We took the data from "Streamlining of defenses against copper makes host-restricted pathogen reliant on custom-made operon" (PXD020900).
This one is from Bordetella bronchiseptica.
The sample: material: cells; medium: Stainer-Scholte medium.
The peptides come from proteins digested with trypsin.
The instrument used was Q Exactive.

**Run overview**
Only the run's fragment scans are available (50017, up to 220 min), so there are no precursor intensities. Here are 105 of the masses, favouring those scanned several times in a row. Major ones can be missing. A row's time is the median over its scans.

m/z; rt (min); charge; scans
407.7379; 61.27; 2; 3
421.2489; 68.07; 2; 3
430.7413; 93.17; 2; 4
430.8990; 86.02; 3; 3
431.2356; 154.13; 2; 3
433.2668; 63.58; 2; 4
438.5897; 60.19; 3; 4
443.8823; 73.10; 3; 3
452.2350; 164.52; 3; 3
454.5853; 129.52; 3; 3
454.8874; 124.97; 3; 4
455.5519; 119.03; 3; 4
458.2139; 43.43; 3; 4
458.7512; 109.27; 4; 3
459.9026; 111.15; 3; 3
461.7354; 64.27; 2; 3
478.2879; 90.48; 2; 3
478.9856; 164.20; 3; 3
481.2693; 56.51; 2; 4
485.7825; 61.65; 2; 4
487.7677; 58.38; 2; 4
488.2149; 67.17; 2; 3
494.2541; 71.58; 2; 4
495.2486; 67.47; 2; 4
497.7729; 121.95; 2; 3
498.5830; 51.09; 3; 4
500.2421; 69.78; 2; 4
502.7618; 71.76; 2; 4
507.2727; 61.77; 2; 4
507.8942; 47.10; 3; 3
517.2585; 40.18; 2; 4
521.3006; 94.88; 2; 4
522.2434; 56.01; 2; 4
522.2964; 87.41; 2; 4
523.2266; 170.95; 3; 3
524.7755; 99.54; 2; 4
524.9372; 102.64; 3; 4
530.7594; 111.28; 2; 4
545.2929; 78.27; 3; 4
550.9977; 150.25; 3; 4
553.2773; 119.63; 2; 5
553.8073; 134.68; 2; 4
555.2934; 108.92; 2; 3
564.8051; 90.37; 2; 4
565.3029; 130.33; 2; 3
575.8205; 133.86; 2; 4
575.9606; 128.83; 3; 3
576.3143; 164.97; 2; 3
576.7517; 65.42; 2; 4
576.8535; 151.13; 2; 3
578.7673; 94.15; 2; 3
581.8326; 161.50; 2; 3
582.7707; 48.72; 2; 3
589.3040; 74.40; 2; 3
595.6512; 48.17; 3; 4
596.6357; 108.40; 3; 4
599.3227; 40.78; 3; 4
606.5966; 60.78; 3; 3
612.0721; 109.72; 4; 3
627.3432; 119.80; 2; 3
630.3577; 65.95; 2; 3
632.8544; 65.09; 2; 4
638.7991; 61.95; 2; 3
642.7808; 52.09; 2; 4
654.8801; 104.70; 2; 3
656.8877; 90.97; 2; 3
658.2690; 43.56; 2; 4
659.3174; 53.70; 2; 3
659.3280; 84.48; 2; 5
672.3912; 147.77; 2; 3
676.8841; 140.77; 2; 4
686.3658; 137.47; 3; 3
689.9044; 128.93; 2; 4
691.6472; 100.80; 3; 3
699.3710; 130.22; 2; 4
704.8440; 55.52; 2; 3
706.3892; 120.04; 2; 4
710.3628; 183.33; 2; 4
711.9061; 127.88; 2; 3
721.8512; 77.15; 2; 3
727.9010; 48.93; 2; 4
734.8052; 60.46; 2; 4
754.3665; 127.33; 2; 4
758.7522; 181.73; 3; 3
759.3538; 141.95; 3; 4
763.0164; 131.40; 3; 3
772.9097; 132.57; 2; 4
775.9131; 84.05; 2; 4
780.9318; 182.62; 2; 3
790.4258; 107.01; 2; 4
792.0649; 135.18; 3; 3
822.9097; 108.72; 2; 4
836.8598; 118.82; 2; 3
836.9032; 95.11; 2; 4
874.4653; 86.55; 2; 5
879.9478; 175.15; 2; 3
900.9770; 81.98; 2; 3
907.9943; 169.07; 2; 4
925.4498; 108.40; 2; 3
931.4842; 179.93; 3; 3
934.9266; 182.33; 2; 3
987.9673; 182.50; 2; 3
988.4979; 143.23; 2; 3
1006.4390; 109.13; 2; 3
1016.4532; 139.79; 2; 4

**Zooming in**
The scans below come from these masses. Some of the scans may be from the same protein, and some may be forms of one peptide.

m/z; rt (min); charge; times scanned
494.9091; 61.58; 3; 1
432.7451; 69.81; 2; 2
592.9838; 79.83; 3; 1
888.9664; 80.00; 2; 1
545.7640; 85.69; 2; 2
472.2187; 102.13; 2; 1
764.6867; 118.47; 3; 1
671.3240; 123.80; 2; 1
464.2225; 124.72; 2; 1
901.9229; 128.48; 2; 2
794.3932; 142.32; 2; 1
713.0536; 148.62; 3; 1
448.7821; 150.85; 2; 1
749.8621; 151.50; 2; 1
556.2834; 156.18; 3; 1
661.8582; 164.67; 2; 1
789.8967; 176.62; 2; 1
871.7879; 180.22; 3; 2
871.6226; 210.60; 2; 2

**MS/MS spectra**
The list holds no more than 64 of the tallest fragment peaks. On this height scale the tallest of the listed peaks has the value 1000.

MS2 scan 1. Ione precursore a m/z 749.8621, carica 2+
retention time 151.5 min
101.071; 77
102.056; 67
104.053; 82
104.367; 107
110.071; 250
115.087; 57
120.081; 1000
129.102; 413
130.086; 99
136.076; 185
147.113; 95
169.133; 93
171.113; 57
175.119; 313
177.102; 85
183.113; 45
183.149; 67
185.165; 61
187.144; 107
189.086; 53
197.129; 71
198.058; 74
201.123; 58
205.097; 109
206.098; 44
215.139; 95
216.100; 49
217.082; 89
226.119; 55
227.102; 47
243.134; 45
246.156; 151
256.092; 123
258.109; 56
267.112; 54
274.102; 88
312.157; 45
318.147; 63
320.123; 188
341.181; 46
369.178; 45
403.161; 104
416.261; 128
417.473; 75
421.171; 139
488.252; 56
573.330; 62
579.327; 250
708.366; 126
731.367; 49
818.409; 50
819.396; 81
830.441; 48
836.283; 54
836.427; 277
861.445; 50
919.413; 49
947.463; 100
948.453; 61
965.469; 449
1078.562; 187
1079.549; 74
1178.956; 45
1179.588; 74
Matched peaks:
mz,ion
175.12,y1
246.16,y2
416.26,y4
579.33,y5
708.37,y6
836.43,y7
965.47,y8
1078.56,y9
1179.59,y10
205.10,b2
320.12,b3
421.17,b4
818.41,y7-H2O
819.40,y7-NH3
947.46,y8-H2O
403.16,b4-H2O
177.10,a2
171.11,internal GI
187.14,internal TL-CO
189.09,internal DT-CO
197.13,internal TL-H2O
215.14,internal TL
217.08,internal DT
243.13,internal LE
256.09,internal GDT-H2O
258.11,internal EQ
274.10,internal GDT
101.07,Q immonium
102.06,E immonium
120.08,F immonium
136.08,Y immonium
First choice: FGDTLEQEYGIAR
Certainty: high
Other contenders: none
Protein: N-acetyltransferase YedL (L490_4162, A0ABR4RII4)

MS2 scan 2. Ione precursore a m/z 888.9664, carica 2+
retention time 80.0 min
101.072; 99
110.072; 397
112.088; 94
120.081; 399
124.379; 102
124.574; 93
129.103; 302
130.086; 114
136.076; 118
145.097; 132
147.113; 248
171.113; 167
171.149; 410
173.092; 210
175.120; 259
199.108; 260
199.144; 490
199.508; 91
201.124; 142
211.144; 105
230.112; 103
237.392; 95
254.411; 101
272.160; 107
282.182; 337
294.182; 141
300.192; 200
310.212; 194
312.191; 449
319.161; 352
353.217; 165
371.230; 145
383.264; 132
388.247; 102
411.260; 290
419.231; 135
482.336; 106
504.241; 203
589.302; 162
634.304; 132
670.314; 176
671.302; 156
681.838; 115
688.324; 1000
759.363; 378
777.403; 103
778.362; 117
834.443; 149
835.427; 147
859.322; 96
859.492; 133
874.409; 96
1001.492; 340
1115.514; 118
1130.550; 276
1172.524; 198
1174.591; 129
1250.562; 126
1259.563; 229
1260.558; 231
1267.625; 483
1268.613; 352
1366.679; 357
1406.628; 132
Matched peaks:
mz,ion
175.12,y1
589.30,y6
1130.55,y11
1267.63,y12
634.30,y12^2
1366.68,y13
199.11,b2
312.19,b3
411.26,b4
294.18,b3-H2O
1001.49,b9-NH3
171.11,a2
383.26,a4
230.11,internal AGT
310.21,internal PLV
101.07,Q immonium
110.07,H immonium
112.09,R-NH3 immonium
First choice: TPLVVHEQNAVAGTANR
Certainty: fairly high
Other contenders: none
Protein: UDP-N-acetylglucosamine--N-acetylmuramyl-(pentapeptide) pyrophosphoryl-undecaprenol N-acetylglucosamine transferase (murG, Q7WFS2)
Likely interfering peptide: VVTAFSGNNQAPSGQGDK (2+, m/z 888.93): y1 147.11, b2 199.14, b3 300.19, y3 319.16, b4 371.23, y5 504.24, y7 688.32, y8 759.36, y12 1172.52, y13 1259.56, y14 1406.63

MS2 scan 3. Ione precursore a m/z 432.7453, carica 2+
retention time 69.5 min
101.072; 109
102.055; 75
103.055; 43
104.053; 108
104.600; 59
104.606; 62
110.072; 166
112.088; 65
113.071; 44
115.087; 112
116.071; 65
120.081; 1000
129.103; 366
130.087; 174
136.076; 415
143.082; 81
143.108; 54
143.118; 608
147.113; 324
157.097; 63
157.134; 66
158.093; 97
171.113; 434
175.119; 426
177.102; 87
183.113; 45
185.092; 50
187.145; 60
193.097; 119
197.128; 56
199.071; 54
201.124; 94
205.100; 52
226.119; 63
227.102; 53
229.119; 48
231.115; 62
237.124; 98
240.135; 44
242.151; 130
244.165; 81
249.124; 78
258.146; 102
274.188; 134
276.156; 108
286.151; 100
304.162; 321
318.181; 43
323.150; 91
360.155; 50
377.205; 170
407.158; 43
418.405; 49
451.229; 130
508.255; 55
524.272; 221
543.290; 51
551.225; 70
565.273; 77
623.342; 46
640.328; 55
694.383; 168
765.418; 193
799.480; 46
Matched peaks:
mz,ion
147.11,y1
276.16,y2
377.21,y3
524.27,y4
623.34,y5
694.38,y6
765.42,y7
171.11,b2
242.15,b3
129.10,y1-H2O
130.09,y1-NH3
258.15,y2-H2O
143.12,a2
115.09,internal AA-CO
143.08,internal AA
231.12,internal FT-H2O
249.12,internal FT
318.18,internal AVF
102.06,E immonium
120.08,F immonium
First choice: VAAVFTEK
Certainty: high
Other contenders: none
Protein: ATP-dependent clp protease ATP-binding (clpA, A0A0H3LL44)

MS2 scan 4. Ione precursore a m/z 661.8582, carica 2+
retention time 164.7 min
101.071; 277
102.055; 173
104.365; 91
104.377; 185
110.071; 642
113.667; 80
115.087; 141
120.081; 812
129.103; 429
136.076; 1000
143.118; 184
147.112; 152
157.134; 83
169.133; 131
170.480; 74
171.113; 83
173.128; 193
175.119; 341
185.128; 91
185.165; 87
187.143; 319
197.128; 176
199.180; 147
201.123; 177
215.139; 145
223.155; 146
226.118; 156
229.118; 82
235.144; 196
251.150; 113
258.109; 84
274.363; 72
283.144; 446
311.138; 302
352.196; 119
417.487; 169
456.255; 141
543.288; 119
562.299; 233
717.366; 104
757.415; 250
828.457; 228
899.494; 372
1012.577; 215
Matched peaks:
mz,ion
175.12,y1
456.26,y4
543.29,y5
757.42,y7
828.46,y8
899.49,y9
1012.58,y10
311.14,b2
352.20,y3-NH3
283.14,a2
157.13,internal LA-CO
173.13,internal LS-CO
185.13,internal LA
187.14,internal TL-CO
197.13,internal TL-H2O
201.12,internal LS
215.14,internal TL
120.08,F immonium
136.08,Y immonium
First choice: FYLAATLSSPPR
Certainty: high
Other contenders: none
Protein: Allophanate hydrolase subunit 2 (L490_4301, A0ABR4RIL4)

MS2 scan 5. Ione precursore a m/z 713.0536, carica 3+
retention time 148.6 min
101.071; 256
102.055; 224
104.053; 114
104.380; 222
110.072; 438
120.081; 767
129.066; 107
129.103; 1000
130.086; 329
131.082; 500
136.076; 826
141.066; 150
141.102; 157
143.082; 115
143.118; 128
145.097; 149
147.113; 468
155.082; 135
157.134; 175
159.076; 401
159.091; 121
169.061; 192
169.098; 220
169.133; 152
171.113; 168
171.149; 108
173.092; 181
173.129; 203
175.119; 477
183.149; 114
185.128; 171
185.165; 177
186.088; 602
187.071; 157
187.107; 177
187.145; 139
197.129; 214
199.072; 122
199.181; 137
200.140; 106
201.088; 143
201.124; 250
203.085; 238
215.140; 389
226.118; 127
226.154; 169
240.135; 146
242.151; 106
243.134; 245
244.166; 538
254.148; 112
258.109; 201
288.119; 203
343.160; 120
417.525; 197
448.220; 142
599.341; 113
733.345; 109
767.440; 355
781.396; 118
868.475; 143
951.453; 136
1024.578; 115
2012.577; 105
Matched peaks:
mz,ion
147.11,y1
244.17,y2
767.44,y8
1024.58,y10
159.08,b2
129.10,y1-H2O
130.09,y1-NH3
226.15,y2-H2O
141.07,b2-H2O
254.15,b3-H2O
131.08,a2
226.12,internal PAG
242.15,internal AGI
343.16,internal LND
102.06,E immonium
First choice: SALNDELEKIEKPAGIANPK
Certainty: fairly high
Other contenders: none
Protein: N-acetyltransferase YedL (L490_4162, A0ABR4RII4)

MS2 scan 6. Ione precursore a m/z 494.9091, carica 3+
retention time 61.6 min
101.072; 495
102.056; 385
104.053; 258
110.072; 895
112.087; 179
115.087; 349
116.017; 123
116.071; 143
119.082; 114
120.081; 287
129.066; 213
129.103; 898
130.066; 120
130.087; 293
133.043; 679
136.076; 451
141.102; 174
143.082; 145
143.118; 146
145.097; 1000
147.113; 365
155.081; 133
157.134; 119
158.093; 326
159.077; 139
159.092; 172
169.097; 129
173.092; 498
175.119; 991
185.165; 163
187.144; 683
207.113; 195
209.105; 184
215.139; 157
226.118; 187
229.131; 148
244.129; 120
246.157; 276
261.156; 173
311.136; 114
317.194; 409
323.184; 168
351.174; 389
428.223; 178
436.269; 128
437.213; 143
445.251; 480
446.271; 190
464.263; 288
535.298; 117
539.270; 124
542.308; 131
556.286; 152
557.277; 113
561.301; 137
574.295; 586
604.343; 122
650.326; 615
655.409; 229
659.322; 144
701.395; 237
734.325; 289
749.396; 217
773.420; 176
Matched peaks:
mz,ion
175.12,y1
246.16,y2
317.19,y3
445.25,y4
574.30,y5
734.33,y6
143.08,b2
351.17,b4
464.26,b5
535.30,b6
650.33,b7
749.40,b8
158.09,y1-NH3
229.13,y2-NH3
428.22,y4-NH3
556.29,y5-H2O
115.09,a2
323.18,a4
436.27,a5
437.21,internal HIAD
101.07,Q immonium
102.06,E immonium
110.07,H immonium
112.09,R-NH3 immonium
133.04,C(cam) immonium
First choice: AAAHIADVC(+57.02)EQAAR
Certainty: high
Other contenders: none
Protein: UDP-N-acetylglucosamine--N-acetylmuramyl-(pentapeptide) pyrophosphoryl-undecaprenol N-acetylglucosamine transferase (murG, Q7WFS2)

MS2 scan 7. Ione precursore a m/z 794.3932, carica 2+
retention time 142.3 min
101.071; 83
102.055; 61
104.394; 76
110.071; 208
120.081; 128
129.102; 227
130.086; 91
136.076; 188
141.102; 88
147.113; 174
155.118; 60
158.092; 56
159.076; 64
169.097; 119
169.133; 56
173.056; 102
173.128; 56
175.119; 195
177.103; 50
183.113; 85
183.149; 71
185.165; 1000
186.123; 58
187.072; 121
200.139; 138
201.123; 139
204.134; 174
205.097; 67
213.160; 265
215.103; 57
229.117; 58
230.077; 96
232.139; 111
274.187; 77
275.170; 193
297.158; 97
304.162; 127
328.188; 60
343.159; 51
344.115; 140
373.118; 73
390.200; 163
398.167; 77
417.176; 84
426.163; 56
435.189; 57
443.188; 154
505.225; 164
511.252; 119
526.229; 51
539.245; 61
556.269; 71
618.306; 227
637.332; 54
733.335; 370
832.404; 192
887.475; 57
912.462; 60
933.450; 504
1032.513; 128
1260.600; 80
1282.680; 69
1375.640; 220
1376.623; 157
Matched peaks:
mz,ion
147.11,y1
204.13,y2
275.17,y3
390.20,y4
505.23,y5
618.31,y6
733.34,y7
832.40,y8
933.45,y9
1032.51,y10
1260.60,y13
1375.64,y14
213.16,b2
328.19,b3
556.27,b6
129.10,y1-H2O
130.09,y1-NH3
186.12,y2-H2O
539.25,b6-NH3
637.33,b7-H2O
185.17,a2
159.08,internal DA-CO
173.06,internal DG
173.13,internal VT-CO
183.11,internal VT-H2O
187.07,internal DA
201.12,internal VT
215.10,internal VD
229.12,internal DL
230.08,internal DGG
First choice: LVDGGNVTVDLDDAGK
Certainty: high
Other contenders: none
Protein: ATP-dependent clp protease ATP-binding (clpA, A0A0H3LL44)

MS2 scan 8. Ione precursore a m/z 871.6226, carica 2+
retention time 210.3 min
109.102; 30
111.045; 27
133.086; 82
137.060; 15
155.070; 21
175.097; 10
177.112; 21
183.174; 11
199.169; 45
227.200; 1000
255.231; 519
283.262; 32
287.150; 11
Matched peaks: nothing assigned
First choice: not identified

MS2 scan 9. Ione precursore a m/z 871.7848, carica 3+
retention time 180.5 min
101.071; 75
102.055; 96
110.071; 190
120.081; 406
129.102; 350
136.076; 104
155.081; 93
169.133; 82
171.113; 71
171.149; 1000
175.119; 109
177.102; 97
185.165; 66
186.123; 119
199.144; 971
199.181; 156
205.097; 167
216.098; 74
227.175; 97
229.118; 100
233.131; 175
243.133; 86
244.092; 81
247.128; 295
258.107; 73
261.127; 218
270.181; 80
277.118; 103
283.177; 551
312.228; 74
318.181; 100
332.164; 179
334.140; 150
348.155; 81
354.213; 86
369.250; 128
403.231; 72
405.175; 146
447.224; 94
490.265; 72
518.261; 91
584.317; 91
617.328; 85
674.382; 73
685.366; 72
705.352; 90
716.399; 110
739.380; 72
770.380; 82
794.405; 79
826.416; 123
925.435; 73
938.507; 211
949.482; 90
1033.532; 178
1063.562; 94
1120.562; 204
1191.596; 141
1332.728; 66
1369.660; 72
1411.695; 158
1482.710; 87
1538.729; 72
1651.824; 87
Matched peaks:
mz,ion
247.13,y2
949.48,y18^2
199.14,b2
312.23,b3
369.25,b4
716.40,b7
229.12,y2-H2O
171.15,a2
258.11,internal AAD
270.18,internal VLG
283.18,internal PGK
318.18,internal LGF
334.14,internal GFE
348.16,internal FEA
354.21,internal APGK
405.18,internal GFEA
447.22,internal LGFE
101.07,Q immonium
102.06,E immonium
120.08,F immonium
First choice: VVLGFEAPGKPSSNAADKQEVELID
Certainty: low
Other contenders: none
Protein: ATP-dependent clp protease ATP-binding (clpA, A0A0H3LL44), if the peptide is right

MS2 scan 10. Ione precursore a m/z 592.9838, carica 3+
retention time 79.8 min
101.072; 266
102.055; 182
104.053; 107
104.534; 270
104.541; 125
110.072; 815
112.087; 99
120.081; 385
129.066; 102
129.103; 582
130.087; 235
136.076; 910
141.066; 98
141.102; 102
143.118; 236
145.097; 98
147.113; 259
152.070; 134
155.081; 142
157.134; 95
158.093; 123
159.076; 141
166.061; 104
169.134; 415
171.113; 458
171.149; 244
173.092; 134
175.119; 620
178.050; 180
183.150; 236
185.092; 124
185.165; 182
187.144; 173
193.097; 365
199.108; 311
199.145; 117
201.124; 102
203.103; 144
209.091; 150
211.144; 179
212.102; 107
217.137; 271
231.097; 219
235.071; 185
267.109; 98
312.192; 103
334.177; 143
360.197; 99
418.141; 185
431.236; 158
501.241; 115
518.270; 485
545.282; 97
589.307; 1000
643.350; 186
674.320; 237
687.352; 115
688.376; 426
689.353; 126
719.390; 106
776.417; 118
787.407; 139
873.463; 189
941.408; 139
Same neutral mass as scan 2, in a different charge state and at about the same time. Recurring here: that scan's b2, b3, y1 and y6.
Matched peaks:
mz,ion
175.12,y1
360.20,y3
518.27,y5
589.31,y6
688.38,y7
873.46,y9
199.11,b2
312.19,b3
545.28,b10^2
158.09,y1-NH3
501.24,y5-NH3
171.11,a2
101.07,Q immonium
102.06,E immonium
110.07,H immonium
112.09,R-NH3 immonium
First choice: TPLVVHEQNAVAGTANR
Certainty: high
Other contenders: none
Protein: UDP-N-acetylglucosamine--N-acetylmuramyl-(pentapeptide) pyrophosphoryl-undecaprenol N-acetylglucosamine transferase (murG, Q7WFS2)

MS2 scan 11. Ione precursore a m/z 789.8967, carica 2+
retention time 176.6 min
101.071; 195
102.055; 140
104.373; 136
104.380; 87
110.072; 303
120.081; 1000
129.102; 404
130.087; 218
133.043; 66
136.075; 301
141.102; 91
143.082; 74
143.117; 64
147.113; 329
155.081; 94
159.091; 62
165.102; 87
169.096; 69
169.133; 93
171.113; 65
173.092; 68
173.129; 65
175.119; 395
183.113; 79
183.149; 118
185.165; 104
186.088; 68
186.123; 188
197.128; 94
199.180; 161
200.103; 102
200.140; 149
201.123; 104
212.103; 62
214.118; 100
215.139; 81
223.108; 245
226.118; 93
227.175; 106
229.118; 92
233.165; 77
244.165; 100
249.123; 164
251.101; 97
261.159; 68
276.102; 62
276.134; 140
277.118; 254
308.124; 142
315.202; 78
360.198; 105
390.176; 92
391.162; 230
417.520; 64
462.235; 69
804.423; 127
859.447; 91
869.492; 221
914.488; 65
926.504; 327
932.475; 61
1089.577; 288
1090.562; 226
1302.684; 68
Matched peaks: nothing assigned
First choice: unknown

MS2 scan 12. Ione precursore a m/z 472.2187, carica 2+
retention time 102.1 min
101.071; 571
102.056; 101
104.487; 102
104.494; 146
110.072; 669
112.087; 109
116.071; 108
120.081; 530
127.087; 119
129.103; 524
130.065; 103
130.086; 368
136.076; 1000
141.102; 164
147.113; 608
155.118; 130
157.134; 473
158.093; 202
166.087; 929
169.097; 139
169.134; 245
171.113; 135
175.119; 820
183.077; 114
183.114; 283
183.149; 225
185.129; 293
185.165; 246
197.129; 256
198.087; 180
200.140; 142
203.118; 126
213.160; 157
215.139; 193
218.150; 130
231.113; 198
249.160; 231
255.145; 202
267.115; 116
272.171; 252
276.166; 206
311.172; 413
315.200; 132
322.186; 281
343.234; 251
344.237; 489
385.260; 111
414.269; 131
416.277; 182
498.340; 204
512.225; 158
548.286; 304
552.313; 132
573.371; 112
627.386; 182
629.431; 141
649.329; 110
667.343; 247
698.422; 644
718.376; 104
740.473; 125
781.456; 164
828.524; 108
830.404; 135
Matched peaks:
mz,ion
175.12,y1
322.19,y2
548.29,y4
649.33,y5
158.09,y1-NH3
231.11,b2-CH4SO
267.12,a2
102.06,E immonium
112.09,R-NH3 immonium
120.08,F immonium
First choice: M(+15.99)FTPEFR
Certainty: fairly high
Other contenders: none
Protein: ATP-dependent clp protease ATP-binding (clpA, A0A0H3LL44)

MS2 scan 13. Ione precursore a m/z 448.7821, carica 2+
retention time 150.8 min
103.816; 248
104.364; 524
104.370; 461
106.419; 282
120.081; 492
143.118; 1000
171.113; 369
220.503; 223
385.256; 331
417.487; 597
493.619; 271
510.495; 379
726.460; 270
Matched peaks:
mz,ion
385.26,y3
726.46,y6
171.11,b2
143.12,a2
First choice: GIELVPLR
Certainty: fairly high
Other contenders: none
Protein: UDP-N-acetylglucosamine--N-acetylmuramyl-(pentapeptide) pyrophosphoryl-undecaprenol N-acetylglucosamine transferase (murG, Q7WFS2)

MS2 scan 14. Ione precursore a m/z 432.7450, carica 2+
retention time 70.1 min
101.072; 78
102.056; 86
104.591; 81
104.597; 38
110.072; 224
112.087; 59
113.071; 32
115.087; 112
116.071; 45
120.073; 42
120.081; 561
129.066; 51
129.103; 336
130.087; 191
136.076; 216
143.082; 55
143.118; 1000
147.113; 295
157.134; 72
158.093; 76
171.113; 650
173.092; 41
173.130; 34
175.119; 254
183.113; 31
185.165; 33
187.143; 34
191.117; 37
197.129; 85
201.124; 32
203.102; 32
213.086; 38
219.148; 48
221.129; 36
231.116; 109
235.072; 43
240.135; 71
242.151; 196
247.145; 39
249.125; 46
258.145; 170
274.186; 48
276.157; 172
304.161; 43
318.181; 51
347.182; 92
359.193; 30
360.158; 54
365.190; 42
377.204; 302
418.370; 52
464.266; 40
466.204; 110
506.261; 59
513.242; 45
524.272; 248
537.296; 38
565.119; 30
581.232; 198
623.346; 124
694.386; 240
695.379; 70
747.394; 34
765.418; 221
Same precursor as scan 3. Shared peaks include that scan's b3, y1, y2, y3, y4, y5, y6 and y7.
Matched peaks:
mz,ion
147.11,y1
276.16,y2
377.20,y3
524.27,y4
623.35,y5
694.39,y6
765.42,y7
171.11,b2
242.15,b3
129.10,y1-H2O
130.09,y1-NH3
258.15,y2-H2O
359.19,y3-H2O
506.26,y4-H2O
143.12,a2
115.09,internal AA-CO
143.08,internal AA
219.15,internal VF-CO
221.13,internal FT-CO
231.12,internal FT-H2O
247.15,internal VF
249.13,internal FT
318.18,internal AVF
102.06,E immonium
120.08,F immonium
First choice: VAAVFTEK
Certainty: high
Other contenders: none
Protein: ATP-dependent clp protease ATP-binding (clpA, A0A0H3LL44)

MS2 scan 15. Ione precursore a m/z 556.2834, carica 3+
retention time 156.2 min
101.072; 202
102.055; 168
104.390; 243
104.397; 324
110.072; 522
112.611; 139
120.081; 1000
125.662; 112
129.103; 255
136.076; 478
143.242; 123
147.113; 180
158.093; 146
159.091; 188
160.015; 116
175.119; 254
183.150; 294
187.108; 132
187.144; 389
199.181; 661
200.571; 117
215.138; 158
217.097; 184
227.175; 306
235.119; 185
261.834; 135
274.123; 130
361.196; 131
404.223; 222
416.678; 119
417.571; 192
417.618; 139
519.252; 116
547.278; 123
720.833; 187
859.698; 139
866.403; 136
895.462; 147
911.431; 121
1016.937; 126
Matched peaks:
mz,ion
175.12,y1
404.22,y4
519.25,y5
866.40,y8
720.83,y13^2
227.18,b2
158.09,y1-NH3
199.18,a2
235.12,internal PH
102.06,E immonium
110.07,H immonium
120.08,F immonium
159.09,W immonium
First choice: ILPGPHWEAFDAASR
Certainty: fairly high
Other contenders: none
Protein: Allophanate hydrolase subunit 2 (L490_4301, A0ABR4RIL4)

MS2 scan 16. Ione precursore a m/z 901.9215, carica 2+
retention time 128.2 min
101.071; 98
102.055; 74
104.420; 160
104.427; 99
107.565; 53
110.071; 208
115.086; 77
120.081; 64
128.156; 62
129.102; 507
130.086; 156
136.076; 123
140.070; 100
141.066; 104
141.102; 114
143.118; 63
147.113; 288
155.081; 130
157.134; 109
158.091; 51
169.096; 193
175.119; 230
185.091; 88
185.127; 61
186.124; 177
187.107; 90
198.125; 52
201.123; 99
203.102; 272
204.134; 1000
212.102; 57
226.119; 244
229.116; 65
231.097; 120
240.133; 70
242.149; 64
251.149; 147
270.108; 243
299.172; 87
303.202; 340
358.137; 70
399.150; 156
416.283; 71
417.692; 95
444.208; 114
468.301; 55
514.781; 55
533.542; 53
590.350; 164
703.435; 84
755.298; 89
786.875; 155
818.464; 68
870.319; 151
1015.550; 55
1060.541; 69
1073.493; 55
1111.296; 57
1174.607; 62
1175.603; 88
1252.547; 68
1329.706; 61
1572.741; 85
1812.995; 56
Matched peaks:
mz,ion
147.11,y1
204.13,y2
303.20,y3
416.28,y4
590.35,y6
703.44,y7
818.46,y8
1174.61,y11
1572.74,y15
786.88,y15^2
231.10,b2
129.10,y1-H2O
130.09,y1-NH3
186.12,y2-H2O
187.11,y2-NH3
203.10,a2
270.11,internal PGD
358.14,internal ENN
399.15,internal EPGD
444.21,internal QDIS
101.07,Q immonium
102.06,E immonium
1175.60,y11 M+1
First choice: TEPGDENNQDISSLVGK
Certainty: high
Other contenders: none
Protein: N-acetyltransferase YedL (L490_4162, A0ABR4RII4)

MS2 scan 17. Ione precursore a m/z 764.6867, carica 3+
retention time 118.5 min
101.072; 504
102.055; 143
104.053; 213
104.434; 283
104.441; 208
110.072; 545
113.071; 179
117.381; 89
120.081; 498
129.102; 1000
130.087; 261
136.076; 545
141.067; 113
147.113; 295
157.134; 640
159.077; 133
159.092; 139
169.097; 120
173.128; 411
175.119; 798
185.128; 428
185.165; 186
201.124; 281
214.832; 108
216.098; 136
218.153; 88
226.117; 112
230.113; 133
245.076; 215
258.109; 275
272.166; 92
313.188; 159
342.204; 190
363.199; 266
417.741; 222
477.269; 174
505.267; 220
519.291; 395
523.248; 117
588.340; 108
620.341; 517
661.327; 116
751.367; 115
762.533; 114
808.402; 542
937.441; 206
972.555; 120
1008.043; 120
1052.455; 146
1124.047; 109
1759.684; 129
Matched peaks:
mz,ion
175.12,y1
363.20,y3
519.29,y5
620.34,y6
751.37,y7
808.40,y8
937.44,y9
1052.46,y10
185.13,b2
313.19,b3
157.13,a2
230.11,internal AGT
101.07,Q immonium
102.06,E immonium
104.05,M immonium
136.08,Y immonium
First choice: ALQEYKDYAGTDEGMTGVSTR
Certainty: high
Other contenders: none
Protein: N-acetyltransferase YedL (L490_4162, A0ABR4RII4)

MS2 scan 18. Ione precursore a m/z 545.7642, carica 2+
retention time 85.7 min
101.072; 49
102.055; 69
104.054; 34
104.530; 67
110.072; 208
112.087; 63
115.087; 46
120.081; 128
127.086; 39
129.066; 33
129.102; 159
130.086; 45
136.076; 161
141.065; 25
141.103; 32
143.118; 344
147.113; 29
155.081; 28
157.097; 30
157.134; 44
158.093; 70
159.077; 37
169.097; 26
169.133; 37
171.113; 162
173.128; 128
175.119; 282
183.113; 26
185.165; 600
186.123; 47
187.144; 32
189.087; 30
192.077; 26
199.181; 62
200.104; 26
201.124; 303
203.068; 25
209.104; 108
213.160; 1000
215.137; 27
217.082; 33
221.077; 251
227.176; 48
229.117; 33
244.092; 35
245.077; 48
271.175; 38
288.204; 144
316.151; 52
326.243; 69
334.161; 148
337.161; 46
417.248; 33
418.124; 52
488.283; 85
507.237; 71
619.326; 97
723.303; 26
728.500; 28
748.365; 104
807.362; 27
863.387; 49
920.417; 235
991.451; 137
Matched peaks:
mz,ion
175.12,y1
288.20,y2
417.25,y3
488.28,y4
619.33,y5
748.37,y6
863.39,y7
920.42,y8
991.45,y9
171.11,b2
158.09,y1-NH3
271.18,y2-NH3
143.12,a2
244.09,internal AGD
102.06,E immonium
104.05,M immonium
112.09,R-NH3 immonium
First choice: VAGDEMAEIR
Certainty: high
Other contenders: none
Protein: ATP-dependent clp protease ATP-binding (clpA, A0A0H3LL44)

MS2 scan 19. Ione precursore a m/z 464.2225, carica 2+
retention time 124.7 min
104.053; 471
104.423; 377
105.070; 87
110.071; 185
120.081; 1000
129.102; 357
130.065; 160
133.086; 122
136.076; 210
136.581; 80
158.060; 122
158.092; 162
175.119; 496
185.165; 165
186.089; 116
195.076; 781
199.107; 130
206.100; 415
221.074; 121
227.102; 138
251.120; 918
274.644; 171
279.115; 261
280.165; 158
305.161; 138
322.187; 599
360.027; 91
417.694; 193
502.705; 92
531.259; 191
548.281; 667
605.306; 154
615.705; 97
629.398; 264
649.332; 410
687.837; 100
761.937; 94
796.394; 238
Against scan 12, the neutral mass is about 15.99 Da lighter. The peaks in common include that scan's y1, y2, y4 and y5.
Matched peaks:
mz,ion
175.12,y1
322.19,y2
548.28,y4
274.64,y4^2
649.33,y5
796.39,y6
279.12,b2
158.09,y1-NH3
305.16,y2-NH3
531.26,y4-NH3
251.12,a2
199.11,internal TP
227.10,internal PE
104.05,M immonium
120.08,F immonium
First choice: MFTPEFR
Certainty: high
Other contenders: none
Protein: ATP-dependent clp protease ATP-binding (clpA, A0A0H3LL44)

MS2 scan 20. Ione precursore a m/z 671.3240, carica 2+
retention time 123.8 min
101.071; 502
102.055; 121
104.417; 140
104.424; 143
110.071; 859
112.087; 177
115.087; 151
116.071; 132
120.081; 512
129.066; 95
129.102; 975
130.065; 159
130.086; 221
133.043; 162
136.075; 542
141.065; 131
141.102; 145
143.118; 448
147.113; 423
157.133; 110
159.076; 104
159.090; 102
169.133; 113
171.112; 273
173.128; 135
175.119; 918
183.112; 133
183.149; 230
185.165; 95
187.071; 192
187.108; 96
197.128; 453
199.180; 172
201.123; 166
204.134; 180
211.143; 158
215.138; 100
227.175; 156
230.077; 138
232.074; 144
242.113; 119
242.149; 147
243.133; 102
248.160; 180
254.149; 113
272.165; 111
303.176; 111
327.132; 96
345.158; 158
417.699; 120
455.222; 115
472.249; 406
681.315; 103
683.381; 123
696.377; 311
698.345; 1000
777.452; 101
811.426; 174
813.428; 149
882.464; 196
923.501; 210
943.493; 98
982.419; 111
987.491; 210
Matched peaks:
mz,ion
175.12,y1
472.25,y4
698.35,y6
811.43,y7
882.46,y8
187.07,b2
455.22,y4-NH3
681.32,y6-NH3
159.08,a2
345.16,internal LC(+57.02)A
102.06,E immonium
112.09,R-NH3 immonium
133.04,C(cam) immonium
First choice: ADLC(+57.02)ALPEPAER
Certainty: high
Other contenders: none
Protein: UDP-N-acetylglucosamine--N-acetylmuramyl-(pentapeptide) pyrophosphoryl-undecaprenol N-acetylglucosamine transferase (murG, Q7WFS2)

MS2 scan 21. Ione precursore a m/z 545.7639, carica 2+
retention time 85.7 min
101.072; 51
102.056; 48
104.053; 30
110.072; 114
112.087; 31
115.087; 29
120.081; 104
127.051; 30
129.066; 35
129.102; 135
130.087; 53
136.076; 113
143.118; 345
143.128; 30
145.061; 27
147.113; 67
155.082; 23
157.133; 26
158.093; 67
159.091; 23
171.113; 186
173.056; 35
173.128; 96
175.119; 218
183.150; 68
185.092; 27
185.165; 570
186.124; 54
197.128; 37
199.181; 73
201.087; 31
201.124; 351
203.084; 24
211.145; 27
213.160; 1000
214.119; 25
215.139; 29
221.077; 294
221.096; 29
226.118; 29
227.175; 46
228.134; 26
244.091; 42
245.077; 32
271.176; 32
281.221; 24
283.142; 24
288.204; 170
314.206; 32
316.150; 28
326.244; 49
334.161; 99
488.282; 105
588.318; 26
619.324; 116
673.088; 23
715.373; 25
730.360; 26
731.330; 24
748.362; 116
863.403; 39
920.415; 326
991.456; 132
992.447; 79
The same precursor as scan 18 and at about the same time. Shared peaks include that scan's y1, y2, y4, y5, y6, y7, y8 and y9.
Matched peaks:
mz,ion
175.12,y1
288.20,y2
488.28,y4
619.32,y5
748.36,y6
863.40,y7
920.42,y8
991.46,y9
171.11,b2
228.13,b3
158.09,y1-NH3
271.18,y2-NH3
730.36,y6-H2O
143.12,a2
244.09,internal AGD
102.06,E immonium
104.05,M immonium
112.09,R-NH3 immonium
First choice: VAGDEMAEIR
Certainty: high
Other contenders: none
Protein: ATP-dependent clp protease ATP-binding (clpA, A0A0H3LL44)

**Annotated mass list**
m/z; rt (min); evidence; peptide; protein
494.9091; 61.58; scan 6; AAAHIADVC(+57.02)EQAAR; murG
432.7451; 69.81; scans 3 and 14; VAAVFTEK; clpA
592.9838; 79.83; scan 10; TPLVVHEQNAVAGTANR; murG
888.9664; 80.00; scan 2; TPLVVHEQNAVAGTANR; murG
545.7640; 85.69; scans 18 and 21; VAGDEMAEIR; clpA
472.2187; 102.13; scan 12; M(+15.99)FTPEFR; clpA
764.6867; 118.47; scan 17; ALQEYKDYAGTDEGMTGVSTR; N-acetyltransferase YedL (A0ABR4RII4)
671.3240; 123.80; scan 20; ADLC(+57.02)ALPEPAER; murG
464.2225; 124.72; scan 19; MFTPEFR; clpA
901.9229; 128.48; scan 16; TEPGDENNQDISSLVGK; N-acetyltransferase YedL (A0ABR4RII4)
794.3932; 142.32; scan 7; LVDGGNVTVDLDDAGK; clpA
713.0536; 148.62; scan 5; SALNDELEKIEKPAGIANPK; N-acetyltransferase YedL (A0ABR4RII4)
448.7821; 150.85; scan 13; GIELVPLR; murG
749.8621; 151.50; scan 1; FGDTLEQEYGIAR; N-acetyltransferase YedL (A0ABR4RII4)
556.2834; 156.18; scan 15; ILPGPHWEAFDAASR; Allophanate hydrolase subunit 2 (A0ABR4RIL4)
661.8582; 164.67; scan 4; FYLAATLSSPPR; Allophanate hydrolase subunit 2 (A0ABR4RIL4)
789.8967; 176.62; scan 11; unknown; -
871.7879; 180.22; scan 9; VVLGFEAPGKPSSNAADKQEVELID (uncertain); clpA, if the peptide is right
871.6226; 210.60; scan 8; unknown; -

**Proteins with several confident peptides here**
- Scans 1, 5, 16 and 17: 4 peptides of N-acetyltransferase YedL (L490_4162, A0ABR4RII4). These scans cover residues 154-166, 209-225, 399-419 and 528-547 of its 641 residues.
- Scans 2, 6, 10, 13 and 20: 4 peptides of UDP-N-acetylglucosamine--N-acetylmuramyl-(pentapeptide) pyrophosphoryl-undecaprenol N-acetylglucosamine transferase (murG, Q7WFS2). These scans cover residues 52-59, 117-133, 162-173 and 341-354 of its 357 residues.
- Scans 3, 7, 12, 14, 18, 19 and 21: 4 peptides of ATP-dependent clp protease ATP-binding (clpA, A0A0H3LL44). These scans cover residues 641-650, 652-658, 695-702 and 742-757 of its 782 residues. Scan 9 may belong here too.
- Scans 4 and 15: 2 peptides of Allophanate hydrolase subunit 2 (L490_4301, A0ABR4RIL4). These scans cover residues 176-187 and 192-206 of its 337 residues.